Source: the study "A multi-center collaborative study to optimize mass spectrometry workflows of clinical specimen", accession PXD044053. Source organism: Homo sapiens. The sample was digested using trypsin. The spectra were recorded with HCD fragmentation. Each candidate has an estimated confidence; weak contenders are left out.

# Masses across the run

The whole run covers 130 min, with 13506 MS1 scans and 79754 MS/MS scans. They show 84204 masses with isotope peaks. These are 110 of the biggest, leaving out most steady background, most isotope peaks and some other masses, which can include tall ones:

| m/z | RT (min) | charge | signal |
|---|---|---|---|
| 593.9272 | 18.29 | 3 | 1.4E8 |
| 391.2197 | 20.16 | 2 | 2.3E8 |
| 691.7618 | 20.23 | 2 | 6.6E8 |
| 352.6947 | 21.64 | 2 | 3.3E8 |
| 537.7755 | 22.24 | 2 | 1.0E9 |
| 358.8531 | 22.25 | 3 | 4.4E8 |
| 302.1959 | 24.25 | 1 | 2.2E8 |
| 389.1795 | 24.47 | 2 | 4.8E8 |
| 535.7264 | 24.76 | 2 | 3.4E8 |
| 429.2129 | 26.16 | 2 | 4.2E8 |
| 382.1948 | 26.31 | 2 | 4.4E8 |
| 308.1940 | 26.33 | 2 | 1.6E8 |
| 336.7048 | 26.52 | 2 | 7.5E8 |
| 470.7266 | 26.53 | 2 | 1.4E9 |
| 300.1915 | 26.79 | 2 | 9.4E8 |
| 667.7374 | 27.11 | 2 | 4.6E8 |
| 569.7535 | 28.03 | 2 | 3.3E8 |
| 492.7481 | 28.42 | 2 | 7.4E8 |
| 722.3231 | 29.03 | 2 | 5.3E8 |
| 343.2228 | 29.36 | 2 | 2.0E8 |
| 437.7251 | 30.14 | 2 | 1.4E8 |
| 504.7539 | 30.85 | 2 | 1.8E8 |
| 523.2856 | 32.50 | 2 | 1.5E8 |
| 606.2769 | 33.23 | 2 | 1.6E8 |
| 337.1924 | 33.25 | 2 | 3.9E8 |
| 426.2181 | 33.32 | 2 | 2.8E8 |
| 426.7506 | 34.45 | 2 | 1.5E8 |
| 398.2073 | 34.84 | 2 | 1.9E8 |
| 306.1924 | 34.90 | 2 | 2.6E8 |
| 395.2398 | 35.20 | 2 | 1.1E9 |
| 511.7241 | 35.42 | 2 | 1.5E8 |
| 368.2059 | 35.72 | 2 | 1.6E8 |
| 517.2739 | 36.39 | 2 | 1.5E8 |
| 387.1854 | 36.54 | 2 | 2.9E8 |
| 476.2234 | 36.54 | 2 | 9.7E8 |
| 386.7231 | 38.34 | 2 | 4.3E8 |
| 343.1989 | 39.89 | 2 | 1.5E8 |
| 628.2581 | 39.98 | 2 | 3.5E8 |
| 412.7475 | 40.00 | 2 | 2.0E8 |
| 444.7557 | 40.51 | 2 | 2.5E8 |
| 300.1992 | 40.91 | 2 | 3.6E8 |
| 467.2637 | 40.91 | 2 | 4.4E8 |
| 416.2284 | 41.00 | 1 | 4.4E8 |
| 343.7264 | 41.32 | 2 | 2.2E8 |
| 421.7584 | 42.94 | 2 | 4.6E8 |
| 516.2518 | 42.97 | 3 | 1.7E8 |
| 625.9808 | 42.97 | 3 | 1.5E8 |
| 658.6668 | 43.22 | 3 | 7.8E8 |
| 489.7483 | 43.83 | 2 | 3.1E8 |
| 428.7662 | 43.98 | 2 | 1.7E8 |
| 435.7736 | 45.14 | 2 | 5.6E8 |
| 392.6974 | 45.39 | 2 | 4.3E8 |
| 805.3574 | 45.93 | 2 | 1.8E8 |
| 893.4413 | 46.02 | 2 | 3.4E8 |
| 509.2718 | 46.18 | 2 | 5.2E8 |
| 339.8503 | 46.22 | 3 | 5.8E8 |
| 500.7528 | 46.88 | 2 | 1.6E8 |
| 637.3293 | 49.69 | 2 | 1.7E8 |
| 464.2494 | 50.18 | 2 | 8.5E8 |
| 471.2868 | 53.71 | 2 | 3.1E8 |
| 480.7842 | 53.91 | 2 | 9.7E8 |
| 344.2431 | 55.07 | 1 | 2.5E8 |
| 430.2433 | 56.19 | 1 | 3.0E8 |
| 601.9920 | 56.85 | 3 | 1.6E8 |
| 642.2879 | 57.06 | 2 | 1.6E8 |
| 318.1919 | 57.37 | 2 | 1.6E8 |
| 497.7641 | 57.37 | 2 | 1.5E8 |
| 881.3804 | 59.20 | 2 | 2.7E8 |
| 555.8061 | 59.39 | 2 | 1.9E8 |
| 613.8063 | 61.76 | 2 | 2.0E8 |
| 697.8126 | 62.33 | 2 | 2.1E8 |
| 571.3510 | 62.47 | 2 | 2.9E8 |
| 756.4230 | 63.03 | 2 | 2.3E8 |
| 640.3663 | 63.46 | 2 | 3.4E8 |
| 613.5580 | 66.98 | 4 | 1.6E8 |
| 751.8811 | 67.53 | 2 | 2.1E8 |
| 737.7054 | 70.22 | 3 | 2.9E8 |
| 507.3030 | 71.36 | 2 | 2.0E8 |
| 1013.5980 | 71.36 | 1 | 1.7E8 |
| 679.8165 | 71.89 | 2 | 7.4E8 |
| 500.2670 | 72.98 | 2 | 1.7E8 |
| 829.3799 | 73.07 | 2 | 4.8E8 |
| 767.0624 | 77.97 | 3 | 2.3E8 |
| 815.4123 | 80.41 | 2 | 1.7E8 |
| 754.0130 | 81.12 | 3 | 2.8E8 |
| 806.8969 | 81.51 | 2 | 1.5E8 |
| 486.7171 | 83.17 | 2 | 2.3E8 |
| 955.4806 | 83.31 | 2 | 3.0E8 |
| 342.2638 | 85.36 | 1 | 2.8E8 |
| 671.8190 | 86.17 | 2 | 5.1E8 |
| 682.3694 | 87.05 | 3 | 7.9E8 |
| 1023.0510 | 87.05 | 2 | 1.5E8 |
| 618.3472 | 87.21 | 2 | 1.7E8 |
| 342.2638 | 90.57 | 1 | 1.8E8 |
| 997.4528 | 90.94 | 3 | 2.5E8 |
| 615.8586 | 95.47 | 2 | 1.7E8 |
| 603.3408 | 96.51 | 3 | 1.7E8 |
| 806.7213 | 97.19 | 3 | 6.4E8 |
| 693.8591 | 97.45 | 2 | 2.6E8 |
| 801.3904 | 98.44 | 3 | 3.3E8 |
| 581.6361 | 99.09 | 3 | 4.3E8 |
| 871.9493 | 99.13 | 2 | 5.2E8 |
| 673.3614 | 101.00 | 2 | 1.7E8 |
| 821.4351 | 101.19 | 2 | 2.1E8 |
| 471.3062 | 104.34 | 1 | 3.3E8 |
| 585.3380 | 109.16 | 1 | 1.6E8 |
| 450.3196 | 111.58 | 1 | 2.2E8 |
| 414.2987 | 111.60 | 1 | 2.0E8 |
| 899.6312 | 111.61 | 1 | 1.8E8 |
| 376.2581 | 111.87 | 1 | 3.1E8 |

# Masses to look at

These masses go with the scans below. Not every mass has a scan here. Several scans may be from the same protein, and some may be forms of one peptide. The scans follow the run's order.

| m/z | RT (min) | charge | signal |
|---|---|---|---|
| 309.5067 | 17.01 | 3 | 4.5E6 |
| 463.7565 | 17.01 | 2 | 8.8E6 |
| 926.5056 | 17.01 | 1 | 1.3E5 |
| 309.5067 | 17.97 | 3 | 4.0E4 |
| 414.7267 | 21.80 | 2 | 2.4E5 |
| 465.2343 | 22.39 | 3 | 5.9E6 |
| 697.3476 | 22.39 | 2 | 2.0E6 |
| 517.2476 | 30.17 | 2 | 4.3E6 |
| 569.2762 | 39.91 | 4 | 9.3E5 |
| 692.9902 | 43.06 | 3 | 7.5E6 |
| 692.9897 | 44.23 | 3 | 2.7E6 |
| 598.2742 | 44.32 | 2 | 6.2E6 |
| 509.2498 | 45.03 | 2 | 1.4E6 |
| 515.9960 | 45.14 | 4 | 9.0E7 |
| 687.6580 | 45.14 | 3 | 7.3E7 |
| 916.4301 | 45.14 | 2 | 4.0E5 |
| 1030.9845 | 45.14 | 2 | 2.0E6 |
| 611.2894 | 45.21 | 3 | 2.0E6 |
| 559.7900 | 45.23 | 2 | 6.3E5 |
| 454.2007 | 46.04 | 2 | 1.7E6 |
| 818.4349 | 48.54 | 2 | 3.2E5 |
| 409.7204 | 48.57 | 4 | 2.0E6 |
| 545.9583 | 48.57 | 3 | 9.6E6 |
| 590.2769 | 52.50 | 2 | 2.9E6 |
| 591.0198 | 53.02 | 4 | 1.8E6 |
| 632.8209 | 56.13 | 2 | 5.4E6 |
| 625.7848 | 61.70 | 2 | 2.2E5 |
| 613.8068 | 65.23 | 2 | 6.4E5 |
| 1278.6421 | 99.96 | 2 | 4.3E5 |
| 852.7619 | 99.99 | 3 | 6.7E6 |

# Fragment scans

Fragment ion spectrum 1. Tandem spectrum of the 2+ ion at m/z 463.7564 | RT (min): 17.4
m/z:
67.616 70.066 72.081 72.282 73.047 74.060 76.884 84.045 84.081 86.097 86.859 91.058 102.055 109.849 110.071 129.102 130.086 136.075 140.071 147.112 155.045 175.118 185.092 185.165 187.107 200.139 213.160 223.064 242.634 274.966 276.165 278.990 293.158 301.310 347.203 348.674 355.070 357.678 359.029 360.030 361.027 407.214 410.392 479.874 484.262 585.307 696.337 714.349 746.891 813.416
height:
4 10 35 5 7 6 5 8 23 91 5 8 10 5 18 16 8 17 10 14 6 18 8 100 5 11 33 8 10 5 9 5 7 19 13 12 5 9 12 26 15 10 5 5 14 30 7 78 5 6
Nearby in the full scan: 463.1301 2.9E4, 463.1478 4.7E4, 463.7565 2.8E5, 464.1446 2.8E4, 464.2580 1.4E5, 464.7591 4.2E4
Top candidate: LVETHATR
Reliability: almost certain, 99%
Other candidates: n/a
Fragment assignments: 185.165 a2, 86.097 imm L/I, 714.349 y6, 72.081 imm V, 213.160 b2, 585.307 y5, 110.071 imm H, 175.118 y1, 484.262 y4, 347.203 y3, 348.674 y6-H2O 2+, 407.214 y7 2+, 102.055 imm E, 242.634 y4 2+, 357.678 y6 2+, 276.165 y2, 84.045 imm E-H2O, 293.158 y5 2+, 696.337 y6-H2O, 74.060 imm T, 813.416 y7

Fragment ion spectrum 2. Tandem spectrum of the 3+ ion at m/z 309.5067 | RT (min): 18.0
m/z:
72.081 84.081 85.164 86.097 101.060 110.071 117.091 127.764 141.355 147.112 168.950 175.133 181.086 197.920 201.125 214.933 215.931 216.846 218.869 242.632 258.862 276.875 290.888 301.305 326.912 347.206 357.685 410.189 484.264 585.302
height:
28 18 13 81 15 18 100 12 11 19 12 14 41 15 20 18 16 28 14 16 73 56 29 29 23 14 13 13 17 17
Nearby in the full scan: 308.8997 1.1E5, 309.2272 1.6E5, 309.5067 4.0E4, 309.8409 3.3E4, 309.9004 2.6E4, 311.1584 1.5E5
The same neutral mass as scan 1, in a different charge state. Recurring here: that scan's y3, y4, y4 2+, y5 and y6 2+.
Top candidate: LVETHATR
Reliability: highly likely, 95%
Other candidates: n/a
Fragment assignments: 86.097 imm L/I, 72.081 imm V, 110.071 imm H, 484.264 y4, 585.302 y5, 242.632 y4 2+, 347.206 y3, 357.685 y6 2+

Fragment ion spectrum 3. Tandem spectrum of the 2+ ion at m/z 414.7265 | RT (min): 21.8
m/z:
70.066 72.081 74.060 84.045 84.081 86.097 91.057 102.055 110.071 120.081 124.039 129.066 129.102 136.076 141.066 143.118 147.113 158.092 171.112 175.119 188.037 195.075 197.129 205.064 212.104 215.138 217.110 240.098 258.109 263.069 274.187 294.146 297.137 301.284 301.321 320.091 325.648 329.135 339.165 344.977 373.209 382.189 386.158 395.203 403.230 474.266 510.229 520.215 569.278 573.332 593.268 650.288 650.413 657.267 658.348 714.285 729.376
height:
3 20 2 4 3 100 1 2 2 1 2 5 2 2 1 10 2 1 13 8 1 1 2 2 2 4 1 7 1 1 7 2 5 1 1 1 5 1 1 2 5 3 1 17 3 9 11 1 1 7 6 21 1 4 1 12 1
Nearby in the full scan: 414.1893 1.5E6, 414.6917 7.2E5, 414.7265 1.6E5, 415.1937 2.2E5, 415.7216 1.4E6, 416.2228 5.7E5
Top candidate: VAAVDPEK
Reliability: less likely, 35%
Other candidates: n/a
Fragment assignments: 72.081 imm V, 171.112 b2, 143.118 a2, 373.209 y3, 84.045 imm E-H2O, 84.081 imm K-NH3, 70.066 imm P, 102.055 imm E, 147.113 y1, 129.102 y1-H2O, 729.376 y7

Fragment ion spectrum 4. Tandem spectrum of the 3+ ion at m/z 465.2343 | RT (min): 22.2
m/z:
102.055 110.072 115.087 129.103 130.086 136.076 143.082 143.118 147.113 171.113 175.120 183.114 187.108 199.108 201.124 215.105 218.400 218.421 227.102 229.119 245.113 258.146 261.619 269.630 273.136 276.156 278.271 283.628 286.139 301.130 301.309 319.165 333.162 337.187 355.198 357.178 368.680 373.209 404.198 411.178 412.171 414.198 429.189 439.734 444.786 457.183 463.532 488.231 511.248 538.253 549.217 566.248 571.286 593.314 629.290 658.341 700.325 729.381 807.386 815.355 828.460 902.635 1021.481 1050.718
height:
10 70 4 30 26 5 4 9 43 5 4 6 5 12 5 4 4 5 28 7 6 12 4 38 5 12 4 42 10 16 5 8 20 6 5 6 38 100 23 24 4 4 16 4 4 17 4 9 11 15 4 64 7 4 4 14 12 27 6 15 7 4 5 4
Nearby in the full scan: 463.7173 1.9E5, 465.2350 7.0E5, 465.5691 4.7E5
Top candidate: HYQHVAAVDPEK
Reliability: almost certain, 99%
Other candidates: n/a
Fragment assignments: 373.209 y3, 110.072 imm H, 566.248 b4, 147.113 y1, 283.628 b4 2+, 368.680 b6 2+, 129.103 y1-H2O, 227.102 int PE, 729.381 y7, 130.086 y1-NH3, 411.178 b3-H2O, 404.198 b7 2+, 333.162 b5 2+, 301.130 b2, 429.189 b3, 538.253 a4, 658.341 y6, 258.146 y2-H2O, 199.108 int PE-CO, 276.156 y2, 511.248 b9 2+, 102.055 imm E, 286.139 int AVD, 143.118 int VA-CO, 488.231 y4, 807.386 b7, 357.178 int AAVD, 273.136 a2, 1021.481 b9, 171.113 int VA, 187.108 y3 2+, 355.198 y3-H2O, 136.076 imm Y, 549.217 b4-NH3, 143.082 int AA, 115.087 int AA-CO

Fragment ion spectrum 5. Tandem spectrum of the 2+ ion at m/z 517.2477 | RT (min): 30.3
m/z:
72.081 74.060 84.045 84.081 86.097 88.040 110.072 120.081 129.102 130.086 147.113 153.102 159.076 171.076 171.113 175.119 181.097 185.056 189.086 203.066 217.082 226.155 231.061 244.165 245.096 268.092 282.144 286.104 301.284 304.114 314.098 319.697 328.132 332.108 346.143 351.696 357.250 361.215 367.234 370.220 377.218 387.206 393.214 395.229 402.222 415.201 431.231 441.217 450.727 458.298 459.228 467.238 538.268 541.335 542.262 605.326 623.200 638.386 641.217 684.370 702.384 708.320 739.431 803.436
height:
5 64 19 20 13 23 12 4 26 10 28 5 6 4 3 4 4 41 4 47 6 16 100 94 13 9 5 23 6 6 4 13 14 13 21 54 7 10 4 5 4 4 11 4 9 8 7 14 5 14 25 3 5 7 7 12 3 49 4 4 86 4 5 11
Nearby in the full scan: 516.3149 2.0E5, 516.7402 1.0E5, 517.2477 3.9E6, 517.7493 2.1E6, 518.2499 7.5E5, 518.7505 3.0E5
Top candidate: DDTPM(+15.99)TLPK
Reliability: almost certain, 99%
Other candidates: n/a
Fragment assignments: 231.061 b2, 244.165 y2, 702.384 y6, 74.060 imm T, 351.696 y6 2+, 638.386 y6-CH4SO, 203.066 a2, 147.113 y1, 129.102 y1-H2O, 459.228 int PM(+15.99)TL, 88.040 a1, 346.143 int TPM(+15.99), 84.081 imm K-NH3, 226.155 y2-H2O, 328.132 int TPM(+15.99)-H2O, 458.298 y4, 319.697 y6-CH4SO 2+, 86.097 imm L/I, 332.108 b3, 245.096 int PM(+15.99), 803.436 y7, 393.214 y7-H2O 2+, 130.086 y1-NH3, 402.222 y7 2+, 357.250 y3, 541.335 y5-CH4SO, 304.114 a3, 217.082 int DT, 739.431 y7-CH4SO, 450.727 y8-H2O 2+, 370.220 y7-CH4SO 2+, 684.370 y6-H2O, 314.098 b3-H2O, 189.086 int DT-CO

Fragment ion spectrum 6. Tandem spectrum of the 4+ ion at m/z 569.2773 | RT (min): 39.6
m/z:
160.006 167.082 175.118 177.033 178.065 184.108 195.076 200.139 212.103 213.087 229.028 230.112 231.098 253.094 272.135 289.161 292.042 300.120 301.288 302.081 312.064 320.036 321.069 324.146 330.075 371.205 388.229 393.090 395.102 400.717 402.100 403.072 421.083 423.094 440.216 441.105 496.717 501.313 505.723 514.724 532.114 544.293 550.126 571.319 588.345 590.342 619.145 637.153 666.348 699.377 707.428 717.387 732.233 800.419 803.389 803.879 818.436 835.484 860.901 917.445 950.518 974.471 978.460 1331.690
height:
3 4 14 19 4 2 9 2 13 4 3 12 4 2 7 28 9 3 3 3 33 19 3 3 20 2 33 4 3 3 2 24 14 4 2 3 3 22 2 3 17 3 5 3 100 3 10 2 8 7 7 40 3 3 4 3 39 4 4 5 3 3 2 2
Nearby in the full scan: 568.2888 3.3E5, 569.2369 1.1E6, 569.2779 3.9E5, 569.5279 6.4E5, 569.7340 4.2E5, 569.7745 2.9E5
Top candidate: TQPNLDNC(+57.02)PFHDQPHLK(+57.02)R
Reliability: less likely, 20%
Other candidates: TQPNLDNC(+57.02)PFHDQPH(+57.02)LKR (less likely, 15%)
The site of the modification is ambiguous.
Fragment assignments, taking the likeliest candidate: 175.118 y1, 212.103 b2-H2O, 230.112 b2, 666.348 y10 2+, 707.428 y5, 917.445 y14 2+, 213.087 b2-NH3, 860.901 y13 2+, 803.389 y12 2+, 835.484 y6, 950.518 y7, 974.471 y15 2+, 544.293 y8 2+, 1331.690 y10

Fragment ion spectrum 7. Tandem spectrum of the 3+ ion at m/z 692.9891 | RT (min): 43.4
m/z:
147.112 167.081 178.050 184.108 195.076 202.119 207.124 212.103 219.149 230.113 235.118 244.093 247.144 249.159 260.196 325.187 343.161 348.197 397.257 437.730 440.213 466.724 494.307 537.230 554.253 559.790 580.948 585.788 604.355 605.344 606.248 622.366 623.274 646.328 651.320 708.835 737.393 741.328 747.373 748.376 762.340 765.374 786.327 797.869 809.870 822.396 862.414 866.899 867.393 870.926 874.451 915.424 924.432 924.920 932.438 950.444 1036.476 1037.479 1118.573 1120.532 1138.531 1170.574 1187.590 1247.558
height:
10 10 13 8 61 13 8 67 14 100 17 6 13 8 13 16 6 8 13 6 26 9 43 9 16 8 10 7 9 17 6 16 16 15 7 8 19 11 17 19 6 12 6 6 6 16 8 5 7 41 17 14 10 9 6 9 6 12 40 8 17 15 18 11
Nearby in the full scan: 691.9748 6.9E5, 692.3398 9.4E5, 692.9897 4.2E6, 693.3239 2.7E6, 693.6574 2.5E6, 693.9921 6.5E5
Top candidate: no peptide assigned

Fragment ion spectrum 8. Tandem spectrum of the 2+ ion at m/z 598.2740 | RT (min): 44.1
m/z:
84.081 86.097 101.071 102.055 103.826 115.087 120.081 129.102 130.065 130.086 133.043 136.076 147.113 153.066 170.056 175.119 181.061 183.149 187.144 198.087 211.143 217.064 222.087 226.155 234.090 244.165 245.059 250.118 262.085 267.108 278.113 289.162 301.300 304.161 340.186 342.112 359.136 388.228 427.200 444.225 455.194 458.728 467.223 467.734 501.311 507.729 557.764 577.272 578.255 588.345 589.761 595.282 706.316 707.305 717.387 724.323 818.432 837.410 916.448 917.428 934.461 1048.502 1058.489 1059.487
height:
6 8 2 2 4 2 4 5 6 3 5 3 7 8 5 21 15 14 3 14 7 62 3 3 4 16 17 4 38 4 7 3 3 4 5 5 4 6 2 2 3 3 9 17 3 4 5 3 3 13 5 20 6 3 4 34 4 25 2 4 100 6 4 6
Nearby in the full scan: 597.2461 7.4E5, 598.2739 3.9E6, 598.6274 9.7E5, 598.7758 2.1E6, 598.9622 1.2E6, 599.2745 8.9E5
Top candidate: M(+15.99)NPLEQYER
Reliability: almost certain, 99%
Other candidates: n/a
Fragment assignments: 934.461 y7, 262.085 b2, 724.323 y5, 837.410 y6, 175.119 y1, 595.282 y4, 467.734 y7 2+, 245.059 b2-NH3, 198.087 b2-CH4SO, 183.149 int PL-CO, 467.223 y3, 86.097 imm L/I, 211.143 int PL, 706.316 y5-H2O, 1048.502 y8, 589.761 precursor-NH3 2+, 342.112 b3-NH3, 340.186 int PLE, 304.161 y2, 359.136 b3, 917.428 y7-NH3, 234.090 a2, 578.255 y4-NH3, 136.076 imm Y, 577.272 y4-H2O, 458.728 y7-H2O 2+, 455.194 b4-NH3, 707.305 y5-NH3, 101.071 imm Q, 916.448 y7-H2O, 102.055 imm E

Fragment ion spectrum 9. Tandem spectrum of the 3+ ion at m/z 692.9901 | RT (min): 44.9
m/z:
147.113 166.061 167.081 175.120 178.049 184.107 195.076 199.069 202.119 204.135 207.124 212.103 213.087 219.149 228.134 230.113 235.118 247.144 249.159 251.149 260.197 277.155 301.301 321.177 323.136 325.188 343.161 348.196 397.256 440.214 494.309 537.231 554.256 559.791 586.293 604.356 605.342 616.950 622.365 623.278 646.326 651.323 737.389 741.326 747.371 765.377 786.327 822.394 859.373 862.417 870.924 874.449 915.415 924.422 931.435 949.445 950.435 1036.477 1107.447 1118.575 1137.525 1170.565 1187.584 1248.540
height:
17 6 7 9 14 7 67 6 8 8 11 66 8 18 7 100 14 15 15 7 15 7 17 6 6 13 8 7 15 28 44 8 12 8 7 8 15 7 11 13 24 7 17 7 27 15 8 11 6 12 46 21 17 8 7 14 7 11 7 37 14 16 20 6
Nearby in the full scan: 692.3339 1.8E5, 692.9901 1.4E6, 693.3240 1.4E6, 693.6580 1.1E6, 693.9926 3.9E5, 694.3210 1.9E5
Top candidate: TQP(+15.99)NLDNC(+57.02)PFHDQPHLK
Reliability: highly likely, 90%
Other candidates: n/a
Fragment assignments: 230.113 b2, 212.103 b2-H2O, 494.309 y4, 1118.575 y9, 874.449 y7, 737.389 y6, 147.113 y1, 915.415 y15-H2O 2+, 260.197 y2, 397.256 y3, 605.342 y5-NH3, 235.118 int PH, 622.365 y5, 207.124 int PH-CO, 202.119 a2, 559.791 y9 2+, 213.087 b2-NH3, 343.161 b3, 924.422 y15 2+, 251.149 int HL, 228.134 int NL

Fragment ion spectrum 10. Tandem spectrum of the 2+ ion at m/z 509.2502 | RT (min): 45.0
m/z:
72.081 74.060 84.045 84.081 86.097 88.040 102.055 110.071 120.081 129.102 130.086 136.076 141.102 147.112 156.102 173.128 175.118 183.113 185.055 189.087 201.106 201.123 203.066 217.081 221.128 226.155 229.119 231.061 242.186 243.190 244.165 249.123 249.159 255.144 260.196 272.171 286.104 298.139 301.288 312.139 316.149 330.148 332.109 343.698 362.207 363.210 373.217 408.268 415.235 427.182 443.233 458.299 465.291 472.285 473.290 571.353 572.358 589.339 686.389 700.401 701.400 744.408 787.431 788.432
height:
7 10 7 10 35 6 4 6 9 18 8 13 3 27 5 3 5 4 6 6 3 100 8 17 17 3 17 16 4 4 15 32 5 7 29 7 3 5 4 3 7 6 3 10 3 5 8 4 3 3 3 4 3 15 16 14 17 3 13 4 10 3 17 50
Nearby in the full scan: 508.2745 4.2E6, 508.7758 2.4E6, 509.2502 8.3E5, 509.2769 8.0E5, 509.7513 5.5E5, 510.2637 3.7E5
Relative to scan 5, this peptide measures about 16.00 Da lighter. The peaks in common include scan 5's b2, b3, y1, y2 and y4. Moved by the same mass, divided by the ion's charge: that scan's y6 to 686.389, y6 2+ to 343.698, y7 to 787.431.
Top candidate: DDTPMTLPK
Reliability: almost certain, 99%
Other candidates: n/a
Fragment assignments: 86.097 imm L/I, 147.112 y1, 129.102 y1-H2O, 787.431 y7, 231.061 b2, 244.165 y2, 686.389 y6, 84.081 imm K-NH3, 343.698 y6 2+, 74.060 imm T, 203.066 a2, 130.086 y1-NH3, 330.148 int TPM, 88.040 a1, 458.299 y4, 589.339 y5, 443.233 int PMTL, 312.139 int TPM-H2O, 226.155 y2-H2O, 332.109 b3
Likely also present: DISEVVTPR, 2+, precursor 508.27. Ions: 175.118 y1, 229.119 b2, 272.171 y2, 316.149 b3, 373.217 y3, 472.285 y4, 571.353 y5, 700.401 y6

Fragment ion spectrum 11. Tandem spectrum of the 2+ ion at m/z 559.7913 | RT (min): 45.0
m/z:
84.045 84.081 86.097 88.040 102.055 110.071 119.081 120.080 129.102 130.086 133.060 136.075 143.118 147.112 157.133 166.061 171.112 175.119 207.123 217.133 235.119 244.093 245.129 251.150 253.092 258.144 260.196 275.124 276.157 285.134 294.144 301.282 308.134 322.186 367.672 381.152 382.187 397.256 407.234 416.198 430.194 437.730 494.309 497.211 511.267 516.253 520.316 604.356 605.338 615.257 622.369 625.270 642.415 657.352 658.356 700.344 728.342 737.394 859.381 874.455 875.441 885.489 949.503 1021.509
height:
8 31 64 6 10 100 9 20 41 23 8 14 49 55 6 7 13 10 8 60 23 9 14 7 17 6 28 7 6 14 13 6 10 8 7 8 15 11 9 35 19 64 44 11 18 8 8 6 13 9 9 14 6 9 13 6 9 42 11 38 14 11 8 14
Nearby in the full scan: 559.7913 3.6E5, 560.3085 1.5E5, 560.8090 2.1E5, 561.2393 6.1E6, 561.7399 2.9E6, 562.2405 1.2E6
Against scan 9, the neutral mass is about 958.38 Da lighter. The peaks in common include that scan's y1, y2, y3, y4, y5, y6 and y7.
Top candidate: PFHDQPHLK
Reliability: almost certain, 99%
Other candidates: n/a
Fragment assignments: 110.071 imm H, 86.097 imm L/I, 437.730 y7 2+, 217.133 a2, 147.112 y1, 494.309 y4, 737.394 y6, 129.102 y1-H2O, 874.455 y7, 84.081 imm K-NH3, 260.196 y2, 130.086 y1-NH3, 235.119 int PH, 120.080 imm F, 430.194 b7 2+, 511.267 y8 2+, 253.092 int HD, 382.187 b3, 625.270 b5, 245.129 b2, 285.134 int FH, 1021.509 y8, 605.338 y5-NH3, 397.256 y3, 497.211 b4, 859.381 b7, 244.093 int DQ, 622.369 y5, 207.123 int PH-CO, 381.152 int HDQ, 84.045 imm Q-NH3, 251.150 int HL, 88.040 imm D

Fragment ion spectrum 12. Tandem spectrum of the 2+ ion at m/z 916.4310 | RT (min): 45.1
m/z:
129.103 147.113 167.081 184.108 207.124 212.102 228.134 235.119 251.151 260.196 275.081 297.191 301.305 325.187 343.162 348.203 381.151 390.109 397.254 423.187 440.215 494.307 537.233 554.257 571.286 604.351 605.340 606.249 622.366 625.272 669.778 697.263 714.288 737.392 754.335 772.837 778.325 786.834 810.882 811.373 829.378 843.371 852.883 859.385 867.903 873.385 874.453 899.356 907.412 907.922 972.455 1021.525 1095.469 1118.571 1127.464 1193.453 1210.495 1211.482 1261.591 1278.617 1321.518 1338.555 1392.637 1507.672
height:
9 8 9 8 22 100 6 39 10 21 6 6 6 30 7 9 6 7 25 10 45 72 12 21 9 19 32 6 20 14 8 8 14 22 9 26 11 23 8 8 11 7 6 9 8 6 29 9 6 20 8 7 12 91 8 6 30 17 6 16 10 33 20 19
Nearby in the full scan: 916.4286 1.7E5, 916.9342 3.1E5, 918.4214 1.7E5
Relative to scan 11, this peptide measures about 713.28 Da heavier. The peaks in common include that scan's y1, y2, y3, y4, y5, y6, y7 and y8. Shifted by that mass, divided by the ion's charge: scan 11's b3 to 1095.469 (b9 here), b4 to 1210.495 (b10 here), b5 to 1338.555 (b11 here), b7 2+ to 786.834 (b13 2+ here), y8 2+ to 867.903 (y14 2+ here).
Top candidate: PNLDNC(+57.02)PFHDQPHLK
Reliability: almost certain, 99%
Other candidates: n/a
Fragment assignments: 212.102 b2, 1118.571 y9, 494.307 y4, 440.215 b4, 235.119 int PH, 1338.555 b11, 605.340 y5-NH3, 325.187 b3, 1210.495 b10, 874.453 y7, 397.254 y3, 786.834 b13 2+, 737.392 y6, 207.124 int PH-CO, 554.257 b5, 260.196 y2, 907.922 precursor-NH3 2+, 1392.637 y11, 622.366 y5, 1507.672 y12, 625.272 int PFHDQ, 714.288 b6, 1095.469 b9, 537.233 b5-NH3, 778.325 b13-NH3 2+, 423.187 b4-NH3, 1321.518 b11-NH3, 251.151 int HL, 859.385 y14-NH3 2+, 348.203 int PHL, 754.335 y12 2+, 129.103 y1-H2O, 697.263 b6-NH3, 867.903 y14 2+, 810.882 y13 2+, 669.778 b11 2+, 147.113 y1, 184.108 a2, 390.109 int DNC(+57.02), 1021.525 y8, 343.162 int NLD, 843.371 b14 2+, 275.081 int NC(+57.02), 381.151 int HDQ, 228.134 int NL, 297.191 a3

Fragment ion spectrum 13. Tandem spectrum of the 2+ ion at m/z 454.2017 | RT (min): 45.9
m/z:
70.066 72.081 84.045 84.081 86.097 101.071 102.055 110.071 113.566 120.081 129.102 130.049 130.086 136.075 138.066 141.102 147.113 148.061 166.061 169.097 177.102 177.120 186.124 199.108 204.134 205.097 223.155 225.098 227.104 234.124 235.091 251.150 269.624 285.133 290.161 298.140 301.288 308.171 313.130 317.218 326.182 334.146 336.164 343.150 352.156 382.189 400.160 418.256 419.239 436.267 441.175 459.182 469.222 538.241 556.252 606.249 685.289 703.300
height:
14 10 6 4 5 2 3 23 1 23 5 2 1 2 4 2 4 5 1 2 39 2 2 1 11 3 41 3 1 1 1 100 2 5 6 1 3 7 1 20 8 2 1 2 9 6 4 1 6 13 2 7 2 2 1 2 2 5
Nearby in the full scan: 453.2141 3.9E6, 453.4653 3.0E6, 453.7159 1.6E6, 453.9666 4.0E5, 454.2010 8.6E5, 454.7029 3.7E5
Top candidate: GFPFHSSE
Reliability: more likely than not, 75%
Other candidates: n/a
Fragment assignments: 177.102 a2, 110.071 imm H, 120.081 imm F, 70.066 imm P, 352.156 y6 2+, 459.182 y4, 84.045 imm E-H2O, 382.189 int PFH, 148.061 y1, 703.300 y6, 205.097 b2, 102.055 imm E, 606.249 y5, 441.175 y4-H2O, 685.289 y6-H2O, 343.150 y6-H2O 2+, 130.049 y1-H2O, 556.252 int PFHSS, 235.091 y2

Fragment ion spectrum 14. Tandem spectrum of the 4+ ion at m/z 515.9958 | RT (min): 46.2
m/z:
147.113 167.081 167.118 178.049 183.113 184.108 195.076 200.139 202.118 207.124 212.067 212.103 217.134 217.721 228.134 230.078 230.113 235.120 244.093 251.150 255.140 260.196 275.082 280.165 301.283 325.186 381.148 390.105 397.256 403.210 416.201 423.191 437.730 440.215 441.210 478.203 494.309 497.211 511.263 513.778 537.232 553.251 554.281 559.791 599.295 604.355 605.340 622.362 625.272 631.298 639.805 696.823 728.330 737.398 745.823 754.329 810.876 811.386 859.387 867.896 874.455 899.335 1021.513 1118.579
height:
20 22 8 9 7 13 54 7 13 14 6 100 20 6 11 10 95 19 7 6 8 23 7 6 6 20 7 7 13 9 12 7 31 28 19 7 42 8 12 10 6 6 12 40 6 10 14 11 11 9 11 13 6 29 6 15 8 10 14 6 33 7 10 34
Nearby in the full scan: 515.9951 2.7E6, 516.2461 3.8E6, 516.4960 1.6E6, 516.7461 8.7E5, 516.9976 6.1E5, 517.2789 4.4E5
Compared with scan 9, the neutral mass is about 15.99 Da lighter. The peaks in common include scan 9's y2, y3, y4, y5, y6, y7, y9 and y9 2+.
Top candidate: TQPNLDNC(+57.02)PFHDQPHLK
Reliability: almost certain, 99%
Other candidates: n/a
Fragment assignments: 212.103 b2-H2O, 230.113 b2, 494.309 y4, 559.791 y9 2+, 1118.579 y9, 874.455 y7, 437.730 y7 2+, 737.398 y6, 440.215 int PNLD, 260.196 y2, 147.113 y1, 325.186 int PNL, 235.120 int PH, 441.210 b4, 754.329 y12 2+, 605.340 y5-NH3, 859.387 y14-NH3 2+, 207.124 int PH-CO, 397.256 y3, 202.118 a2, 696.823 y11 2+, 511.263 y8 2+, 639.805 y10 2+, 625.272 int PFHDQ, 228.134 int NL, 622.362 y5, 1021.513 y8, 230.078 int DN, 631.298 y10-NH3 2+, 497.211 int PFHD, 810.876 y13 2+, 478.203 int HDQP, 390.105 int DNC(+57.02), 275.082 int NC(+57.02), 423.191 b4-H2O, 200.139 int NL-CO, 244.093 int DQ, 745.823 y12-NH3 2+, 867.896 y14 2+, 251.150 int HL

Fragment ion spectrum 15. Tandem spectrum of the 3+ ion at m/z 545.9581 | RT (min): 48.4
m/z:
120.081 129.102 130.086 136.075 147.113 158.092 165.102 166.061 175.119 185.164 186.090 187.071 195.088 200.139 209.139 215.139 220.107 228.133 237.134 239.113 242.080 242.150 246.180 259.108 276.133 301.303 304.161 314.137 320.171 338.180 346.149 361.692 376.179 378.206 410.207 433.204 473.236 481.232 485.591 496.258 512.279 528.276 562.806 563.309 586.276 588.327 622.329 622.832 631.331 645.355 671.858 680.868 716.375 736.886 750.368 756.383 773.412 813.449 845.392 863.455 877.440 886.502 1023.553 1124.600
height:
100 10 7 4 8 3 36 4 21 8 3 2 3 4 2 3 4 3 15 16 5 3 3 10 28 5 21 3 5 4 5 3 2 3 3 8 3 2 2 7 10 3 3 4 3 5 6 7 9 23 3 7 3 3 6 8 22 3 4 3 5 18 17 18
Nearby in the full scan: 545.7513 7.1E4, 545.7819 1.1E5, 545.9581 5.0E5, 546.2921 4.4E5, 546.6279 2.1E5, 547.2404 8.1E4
Top candidate: FQVHTHLQVIEER
Reliability: almost certain, 99%
Other candidates: n/a
Fragment assignments: 120.081 imm F, 276.133 b2, 645.355 y5, 773.412 y6, 304.161 y2, 175.119 y1, 886.502 y7, 1124.600 y9, 1023.553 y8, 239.113 int HT, 237.134 int VH, 259.108 b2-NH3, 512.279 y8 2+, 631.331 y10 2+, 433.204 y3, 756.383 y6-NH3, 496.258 b8 2+, 622.832 y10-H2O 2+ M+1, 680.868 y11 2+, 622.329 y10-H2O 2+, 750.368 b6, 320.171 int VHT-H2O, 200.139 int QV-CO, 338.180 int VHT, 563.309 y9 2+ M+1, 378.206 y6-H2O 2+, 863.455 b7, 562.806 y9 2+, 528.276 y4-H2O, 671.858 y11-H2O 2+, 242.150 int LQ, 228.133 int QV, 158.092 y1-NH3, 209.139 int VH-CO

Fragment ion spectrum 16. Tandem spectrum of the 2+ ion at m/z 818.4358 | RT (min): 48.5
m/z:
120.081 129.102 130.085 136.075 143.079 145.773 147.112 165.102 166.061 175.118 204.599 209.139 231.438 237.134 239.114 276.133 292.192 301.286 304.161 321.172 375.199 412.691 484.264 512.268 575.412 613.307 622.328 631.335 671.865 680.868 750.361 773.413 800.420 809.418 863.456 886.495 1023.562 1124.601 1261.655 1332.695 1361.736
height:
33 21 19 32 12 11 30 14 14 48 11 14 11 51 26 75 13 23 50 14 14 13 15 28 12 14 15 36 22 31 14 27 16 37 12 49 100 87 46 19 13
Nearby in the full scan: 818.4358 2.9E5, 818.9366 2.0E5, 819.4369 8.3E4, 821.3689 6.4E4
Same neutral mass as scan 15, in a different charge state and at about the same time. Recurring here: scan 15's y1, y2, y6, y7, y8, y9, y10 2+ and y11 2+.
Top candidate: FQVHTHLQVIEER
Reliability: almost certain, 99%
Other candidates: n/a
Fragment assignments: 1023.562 y8, 1124.601 y9, 276.133 b2, 237.134 int VH, 304.161 y2, 886.495 y7, 175.118 y1, 1261.655 y10, 809.418 precursor-H2O 2+, 631.335 y10 2+, 120.081 imm F, 680.868 y11 2+, 773.413 y6, 239.114 int HT, 671.865 y11-H2O 2+, 1332.695 b11, 622.328 y10-H2O 2+, 209.139 int VH-CO, 750.361 b6, 375.199 b3, 613.307 b5, 863.456 b7

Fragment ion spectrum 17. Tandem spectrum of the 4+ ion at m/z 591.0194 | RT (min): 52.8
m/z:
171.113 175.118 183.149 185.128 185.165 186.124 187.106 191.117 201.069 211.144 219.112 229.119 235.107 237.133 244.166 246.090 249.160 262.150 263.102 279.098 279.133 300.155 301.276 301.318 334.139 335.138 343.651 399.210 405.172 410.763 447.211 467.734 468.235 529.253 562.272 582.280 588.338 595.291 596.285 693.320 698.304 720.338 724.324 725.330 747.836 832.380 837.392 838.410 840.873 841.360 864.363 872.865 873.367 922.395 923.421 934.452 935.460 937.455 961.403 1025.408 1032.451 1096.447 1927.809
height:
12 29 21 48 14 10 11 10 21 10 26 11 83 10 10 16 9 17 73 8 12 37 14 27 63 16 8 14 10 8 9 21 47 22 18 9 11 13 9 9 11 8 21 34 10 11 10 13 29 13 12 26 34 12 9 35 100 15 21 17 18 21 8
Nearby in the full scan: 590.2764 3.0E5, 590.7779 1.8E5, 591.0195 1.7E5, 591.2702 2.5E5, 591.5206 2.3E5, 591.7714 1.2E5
Top candidate: ALDFAVGEYNK(+57.02)ASNDM(+15.99)YHSR
Reliability: more likely than not, 70%
Other candidates: n/a
Fragment assignments: 185.128 b2, 300.155 b3, 873.367 y14 2+ M+1, 840.873 y14-CH4SO 2+, 175.118 y1, 872.865 y14 2+, 1096.447 y9, 1032.451 y9-CH4SO, 562.272 y4, 262.150 y2, 1025.408 y8, 399.210 y3, 864.363 y14-NH3 2+, 922.395 y15 2+, 698.304 y11 2+

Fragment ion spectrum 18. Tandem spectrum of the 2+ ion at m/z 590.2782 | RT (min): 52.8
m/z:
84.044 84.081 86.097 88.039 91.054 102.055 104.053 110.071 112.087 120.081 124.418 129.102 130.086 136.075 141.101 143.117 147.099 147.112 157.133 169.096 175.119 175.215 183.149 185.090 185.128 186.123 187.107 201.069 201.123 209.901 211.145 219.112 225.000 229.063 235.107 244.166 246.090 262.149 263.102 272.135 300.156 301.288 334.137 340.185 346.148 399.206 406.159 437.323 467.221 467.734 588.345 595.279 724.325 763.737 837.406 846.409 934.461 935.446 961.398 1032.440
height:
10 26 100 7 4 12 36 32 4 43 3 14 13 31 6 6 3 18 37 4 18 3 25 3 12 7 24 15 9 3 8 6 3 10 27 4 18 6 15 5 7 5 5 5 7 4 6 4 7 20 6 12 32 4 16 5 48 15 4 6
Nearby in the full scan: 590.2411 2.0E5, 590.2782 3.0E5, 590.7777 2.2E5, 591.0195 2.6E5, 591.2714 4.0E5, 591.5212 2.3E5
Compared with scan 8, the neutral mass is about 15.99 Da lighter. Shared peaks include scan 8's y1, y3, y4, y5, y6, y7 and y7 2+. Moved by the same mass: that scan's b2 to 246.090.
Top candidate: MNPLEQYER
Reliability: almost certain, 99%
Other candidates: n/a
Fragment assignments: 86.097 imm L/I, 934.461 y7, 104.053 imm M, 724.325 y5, 136.075 imm Y, 183.149 int PL-CO, 467.734 y7 2+, 175.119 y1, 246.090 b2, 837.406 y6, 102.055 imm E, 595.279 y4, 229.063 b2-NH3, 84.044 imm E-H2O, 211.145 int PL, 467.221 y3, 340.185 int PLE, 112.087 imm R-NH3

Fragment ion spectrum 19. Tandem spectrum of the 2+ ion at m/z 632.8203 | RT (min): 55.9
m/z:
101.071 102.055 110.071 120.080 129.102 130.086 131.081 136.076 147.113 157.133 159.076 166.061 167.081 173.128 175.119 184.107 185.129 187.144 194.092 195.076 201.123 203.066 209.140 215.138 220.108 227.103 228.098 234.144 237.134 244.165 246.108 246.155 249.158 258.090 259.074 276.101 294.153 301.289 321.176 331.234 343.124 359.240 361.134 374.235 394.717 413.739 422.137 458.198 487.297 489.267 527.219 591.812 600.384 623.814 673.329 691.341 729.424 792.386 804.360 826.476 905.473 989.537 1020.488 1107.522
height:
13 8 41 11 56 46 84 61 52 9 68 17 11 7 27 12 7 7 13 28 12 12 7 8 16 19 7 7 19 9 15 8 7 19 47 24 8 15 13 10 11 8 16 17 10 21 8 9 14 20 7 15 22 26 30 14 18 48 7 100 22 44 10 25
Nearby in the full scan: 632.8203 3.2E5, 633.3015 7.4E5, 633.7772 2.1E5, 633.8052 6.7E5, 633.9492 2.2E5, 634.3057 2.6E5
Top candidate: QM(+15.99)YPELQIAR
Reliability: almost certain, 99%
Other candidates: n/a
Fragment assignments: 826.476 y7, 136.076 imm Y, 259.074 b2-NH3, 989.537 y8, 175.119 y1, 623.814 precursor-H2O 2+, 276.101 b2, 600.384 y5, 413.739 y7 2+, 258.090 b2-H2O, 729.424 y6, 487.297 y4, 101.071 a1, 102.055 imm E, 359.240 y3, 246.155 y2, 422.137 b3-NH3

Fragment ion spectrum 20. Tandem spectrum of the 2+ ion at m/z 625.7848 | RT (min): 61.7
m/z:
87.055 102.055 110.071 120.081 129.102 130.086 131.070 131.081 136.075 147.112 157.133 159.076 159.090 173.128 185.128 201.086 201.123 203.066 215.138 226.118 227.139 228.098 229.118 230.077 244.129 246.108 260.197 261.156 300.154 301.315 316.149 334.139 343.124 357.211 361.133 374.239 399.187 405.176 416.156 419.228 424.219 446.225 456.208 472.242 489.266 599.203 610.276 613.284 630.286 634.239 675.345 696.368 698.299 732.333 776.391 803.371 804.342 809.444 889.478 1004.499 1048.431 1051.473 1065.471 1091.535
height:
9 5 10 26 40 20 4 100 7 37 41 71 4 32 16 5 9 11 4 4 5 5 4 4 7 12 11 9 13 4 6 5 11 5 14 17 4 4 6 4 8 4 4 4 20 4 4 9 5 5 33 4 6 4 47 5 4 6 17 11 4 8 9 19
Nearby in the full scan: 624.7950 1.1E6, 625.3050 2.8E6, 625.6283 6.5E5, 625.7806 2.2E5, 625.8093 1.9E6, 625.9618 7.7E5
Top candidate: ALDFAVGEYNK, carrying an aluminium ion in place of three protons (+23.958 Da) at an undetermined site
Reliability: highly likely, 90%
Other candidates: n/a
Fragment assignments: 157.133 a2, 129.102 y1-H2O, 147.112 y1, 120.081 imm F, 130.086 y1-NH3, 185.128 b2, 300.154 b3, 261.156 y2, 87.055 imm N, 424.219 y3, 136.075 imm Y, 244.129 y2-NH3, 634.239 y5, 334.139 int DFA, 804.342 y7, 1048.431 y9-H2O

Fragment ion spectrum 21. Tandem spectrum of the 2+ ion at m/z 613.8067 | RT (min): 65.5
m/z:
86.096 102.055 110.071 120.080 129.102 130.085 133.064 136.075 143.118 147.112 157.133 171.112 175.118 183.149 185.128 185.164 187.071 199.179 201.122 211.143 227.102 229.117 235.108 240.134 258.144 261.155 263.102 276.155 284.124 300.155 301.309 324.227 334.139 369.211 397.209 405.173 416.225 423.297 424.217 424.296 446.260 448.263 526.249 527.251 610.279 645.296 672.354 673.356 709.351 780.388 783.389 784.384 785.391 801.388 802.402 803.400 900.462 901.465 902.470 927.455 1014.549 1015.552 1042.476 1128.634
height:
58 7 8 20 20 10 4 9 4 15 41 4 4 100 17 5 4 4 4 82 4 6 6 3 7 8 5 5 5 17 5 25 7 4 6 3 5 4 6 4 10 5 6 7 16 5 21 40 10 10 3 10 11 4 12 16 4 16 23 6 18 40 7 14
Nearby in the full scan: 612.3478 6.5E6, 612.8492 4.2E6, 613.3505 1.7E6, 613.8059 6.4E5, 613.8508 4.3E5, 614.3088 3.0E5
Against scan 20, the neutral mass is about 23.96 Da lighter. The peaks in common include that scan's b2, b3, y1, y2 and y3. Shifted by that mass: scan 20's y5 to 610.279, y7 to 780.388.
Top candidate: ALDFAVGEYNK
Reliability: almost certain, 99%
Other candidates: n/a
Fragment assignments: 86.096 imm L/I, 157.133 a2, 120.080 imm F, 129.102 y1-H2O, 185.128 b2, 300.155 b3, 803.400 b8, 610.279 y5, 147.112 y1, 709.351 y6, 780.388 y7, 130.085 y1-NH3, 136.075 imm Y, 261.155 y2, 1042.476 y9, 334.139 int DFA, 102.055 imm E, 424.217 y3, 927.455 y8

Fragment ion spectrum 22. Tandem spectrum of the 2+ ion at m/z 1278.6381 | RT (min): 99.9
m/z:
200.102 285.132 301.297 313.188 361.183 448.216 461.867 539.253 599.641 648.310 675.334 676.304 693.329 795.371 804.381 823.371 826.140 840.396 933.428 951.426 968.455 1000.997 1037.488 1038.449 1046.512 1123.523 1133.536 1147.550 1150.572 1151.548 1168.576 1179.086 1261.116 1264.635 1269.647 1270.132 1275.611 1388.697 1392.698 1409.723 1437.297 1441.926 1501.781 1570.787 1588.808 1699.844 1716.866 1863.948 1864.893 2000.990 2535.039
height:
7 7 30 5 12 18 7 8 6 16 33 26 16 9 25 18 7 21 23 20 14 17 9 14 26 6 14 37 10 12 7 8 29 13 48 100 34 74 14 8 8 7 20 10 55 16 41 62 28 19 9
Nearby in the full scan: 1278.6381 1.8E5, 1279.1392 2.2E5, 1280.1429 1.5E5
Top candidate: QALNEHFQSILQTLEEQVSGER
Reliability: almost certain, 99%
Other candidates: n/a
Fragment assignments: 1270.132 precursor-NH3 2+, 1388.697 y12, 1863.948 y16, 1588.808 y14, 1269.647 precursor-H2O 2+, 1716.866 y15, 1147.550 y10, 1275.611 y11, 675.334 y6, 1864.893 b16-NH3, 676.304 b6-NH3, 1046.512 y9, 804.381 y7, 933.428 y8, 840.396 b7, 951.426 b8-NH3, 1501.781 y13, 2000.990 y17, 823.371 b7-NH3, 448.216 y4, 1000.997 y17 2+, 1699.844 y15-NH3, 693.329 b6, 968.455 b8, 1038.449 b9-NH3, 1392.698 b12-NH3, 1264.635 b11-NH3, 1151.548 b10-NH3, 361.183 y3, 1570.787 y14-H2O, 1150.572 b10-H2O, 1037.488 b9-H2O, 1409.723 b12, 539.253 b5-NH3, 1179.086 y20 2+, 200.102 b2, 285.132 int HF, 1168.576 b10, 313.188 b3

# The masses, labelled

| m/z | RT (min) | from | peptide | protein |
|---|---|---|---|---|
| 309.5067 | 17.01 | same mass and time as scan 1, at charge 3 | LVETHATR | APLP1 |
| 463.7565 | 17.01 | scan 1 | LVETHATR | APLP1 |
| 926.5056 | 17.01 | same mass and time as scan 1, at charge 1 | LVETHATR | APLP1 |
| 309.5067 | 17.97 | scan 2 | LVETHATR | APLP1 |
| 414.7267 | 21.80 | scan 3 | VAAVDPEK (only a guess) | APLP1, if the peptide is right |
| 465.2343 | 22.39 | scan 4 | HYQHVAAVDPEK | APLP1 |
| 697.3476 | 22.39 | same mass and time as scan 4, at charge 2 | HYQHVAAVDPEK | APLP1 |
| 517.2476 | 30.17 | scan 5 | DDTPM(+15.99)TLPK | APLP1 |
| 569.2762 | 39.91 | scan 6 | TQPNLDNC(+57.02)PFHDQPHLK(+57.02)R (only a guess) | CST3, if the peptide is right |
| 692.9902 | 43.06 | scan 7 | unknown | - |
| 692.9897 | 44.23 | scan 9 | TQP(+15.99)NLDNC(+57.02)PFHDQPHLK | CST3 |
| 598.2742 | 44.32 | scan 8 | M(+15.99)NPLEQYER | APLP1 |
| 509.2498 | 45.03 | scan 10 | DDTPMTLPK | APLP1 |
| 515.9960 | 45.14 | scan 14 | TQPNLDNC(+57.02)PFHDQPHLK | CST3 |
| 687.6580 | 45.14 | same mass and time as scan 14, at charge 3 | TQPNLDNC(+57.02)PFHDQPHLK | CST3 |
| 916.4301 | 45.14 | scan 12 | PNLDNC(+57.02)PFHDQPHLK | CST3 |
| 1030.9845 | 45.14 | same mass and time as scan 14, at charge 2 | TQPNLDNC(+57.02)PFHDQPHLK | CST3 |
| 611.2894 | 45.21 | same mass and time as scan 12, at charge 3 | PNLDNC(+57.02)PFHDQPHLK | CST3 |
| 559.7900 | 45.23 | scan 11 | PFHDQPHLK | CST3 |
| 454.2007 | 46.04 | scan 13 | GFPFHSSE (uncertain) | APLP1, if the peptide is right |
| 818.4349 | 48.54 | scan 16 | FQVHTHLQVIEER | APLP1 |
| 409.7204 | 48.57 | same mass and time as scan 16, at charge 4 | FQVHTHLQVIEER | APLP1 |
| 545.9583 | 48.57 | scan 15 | FQVHTHLQVIEER | APLP1 |
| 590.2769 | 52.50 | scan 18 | MNPLEQYER | APLP1 |
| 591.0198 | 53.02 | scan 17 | ALDFAVGEYNK(+57.02)ASNDM(+15.99)YHSR (uncertain) | CST3, if the peptide is right |
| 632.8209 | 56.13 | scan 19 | QM(+15.99)YPELQIAR | APLP1 |
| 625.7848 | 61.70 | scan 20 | ALDFAVGEYNK plus an aluminium ion in place of three protons (+23.958 Da), site not determined | CST3 |
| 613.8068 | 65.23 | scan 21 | ALDFAVGEYNK | CST3 |
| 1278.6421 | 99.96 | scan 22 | QALNEHFQSILQTLEEQVSGER | APLP1 |
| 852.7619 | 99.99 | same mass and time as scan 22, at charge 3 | QALNEHFQSILQTLEEQVSGER | APLP1 |

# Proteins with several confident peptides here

- Scans 1, 2, 4, 5, 8, 10, 15, 16, 18, 19 and 22: 7 peptides of Amyloid beta precursor like protein 1 (APLP1, P51693). These scans cover residues 97-106, 348-369, 372-379, 430-441, 447-459, 517-525 and 540-548 of its 650 residues. Scans 3 and 13 may belong here too.
- Scans 9, 11, 12, 14, 20 and 21: 4 peptides of Cystatin-C (CST3, P01034). These scans cover residues 52-62 and 102-118 of its 146 residues. Scans 6 and 17 may belong here too.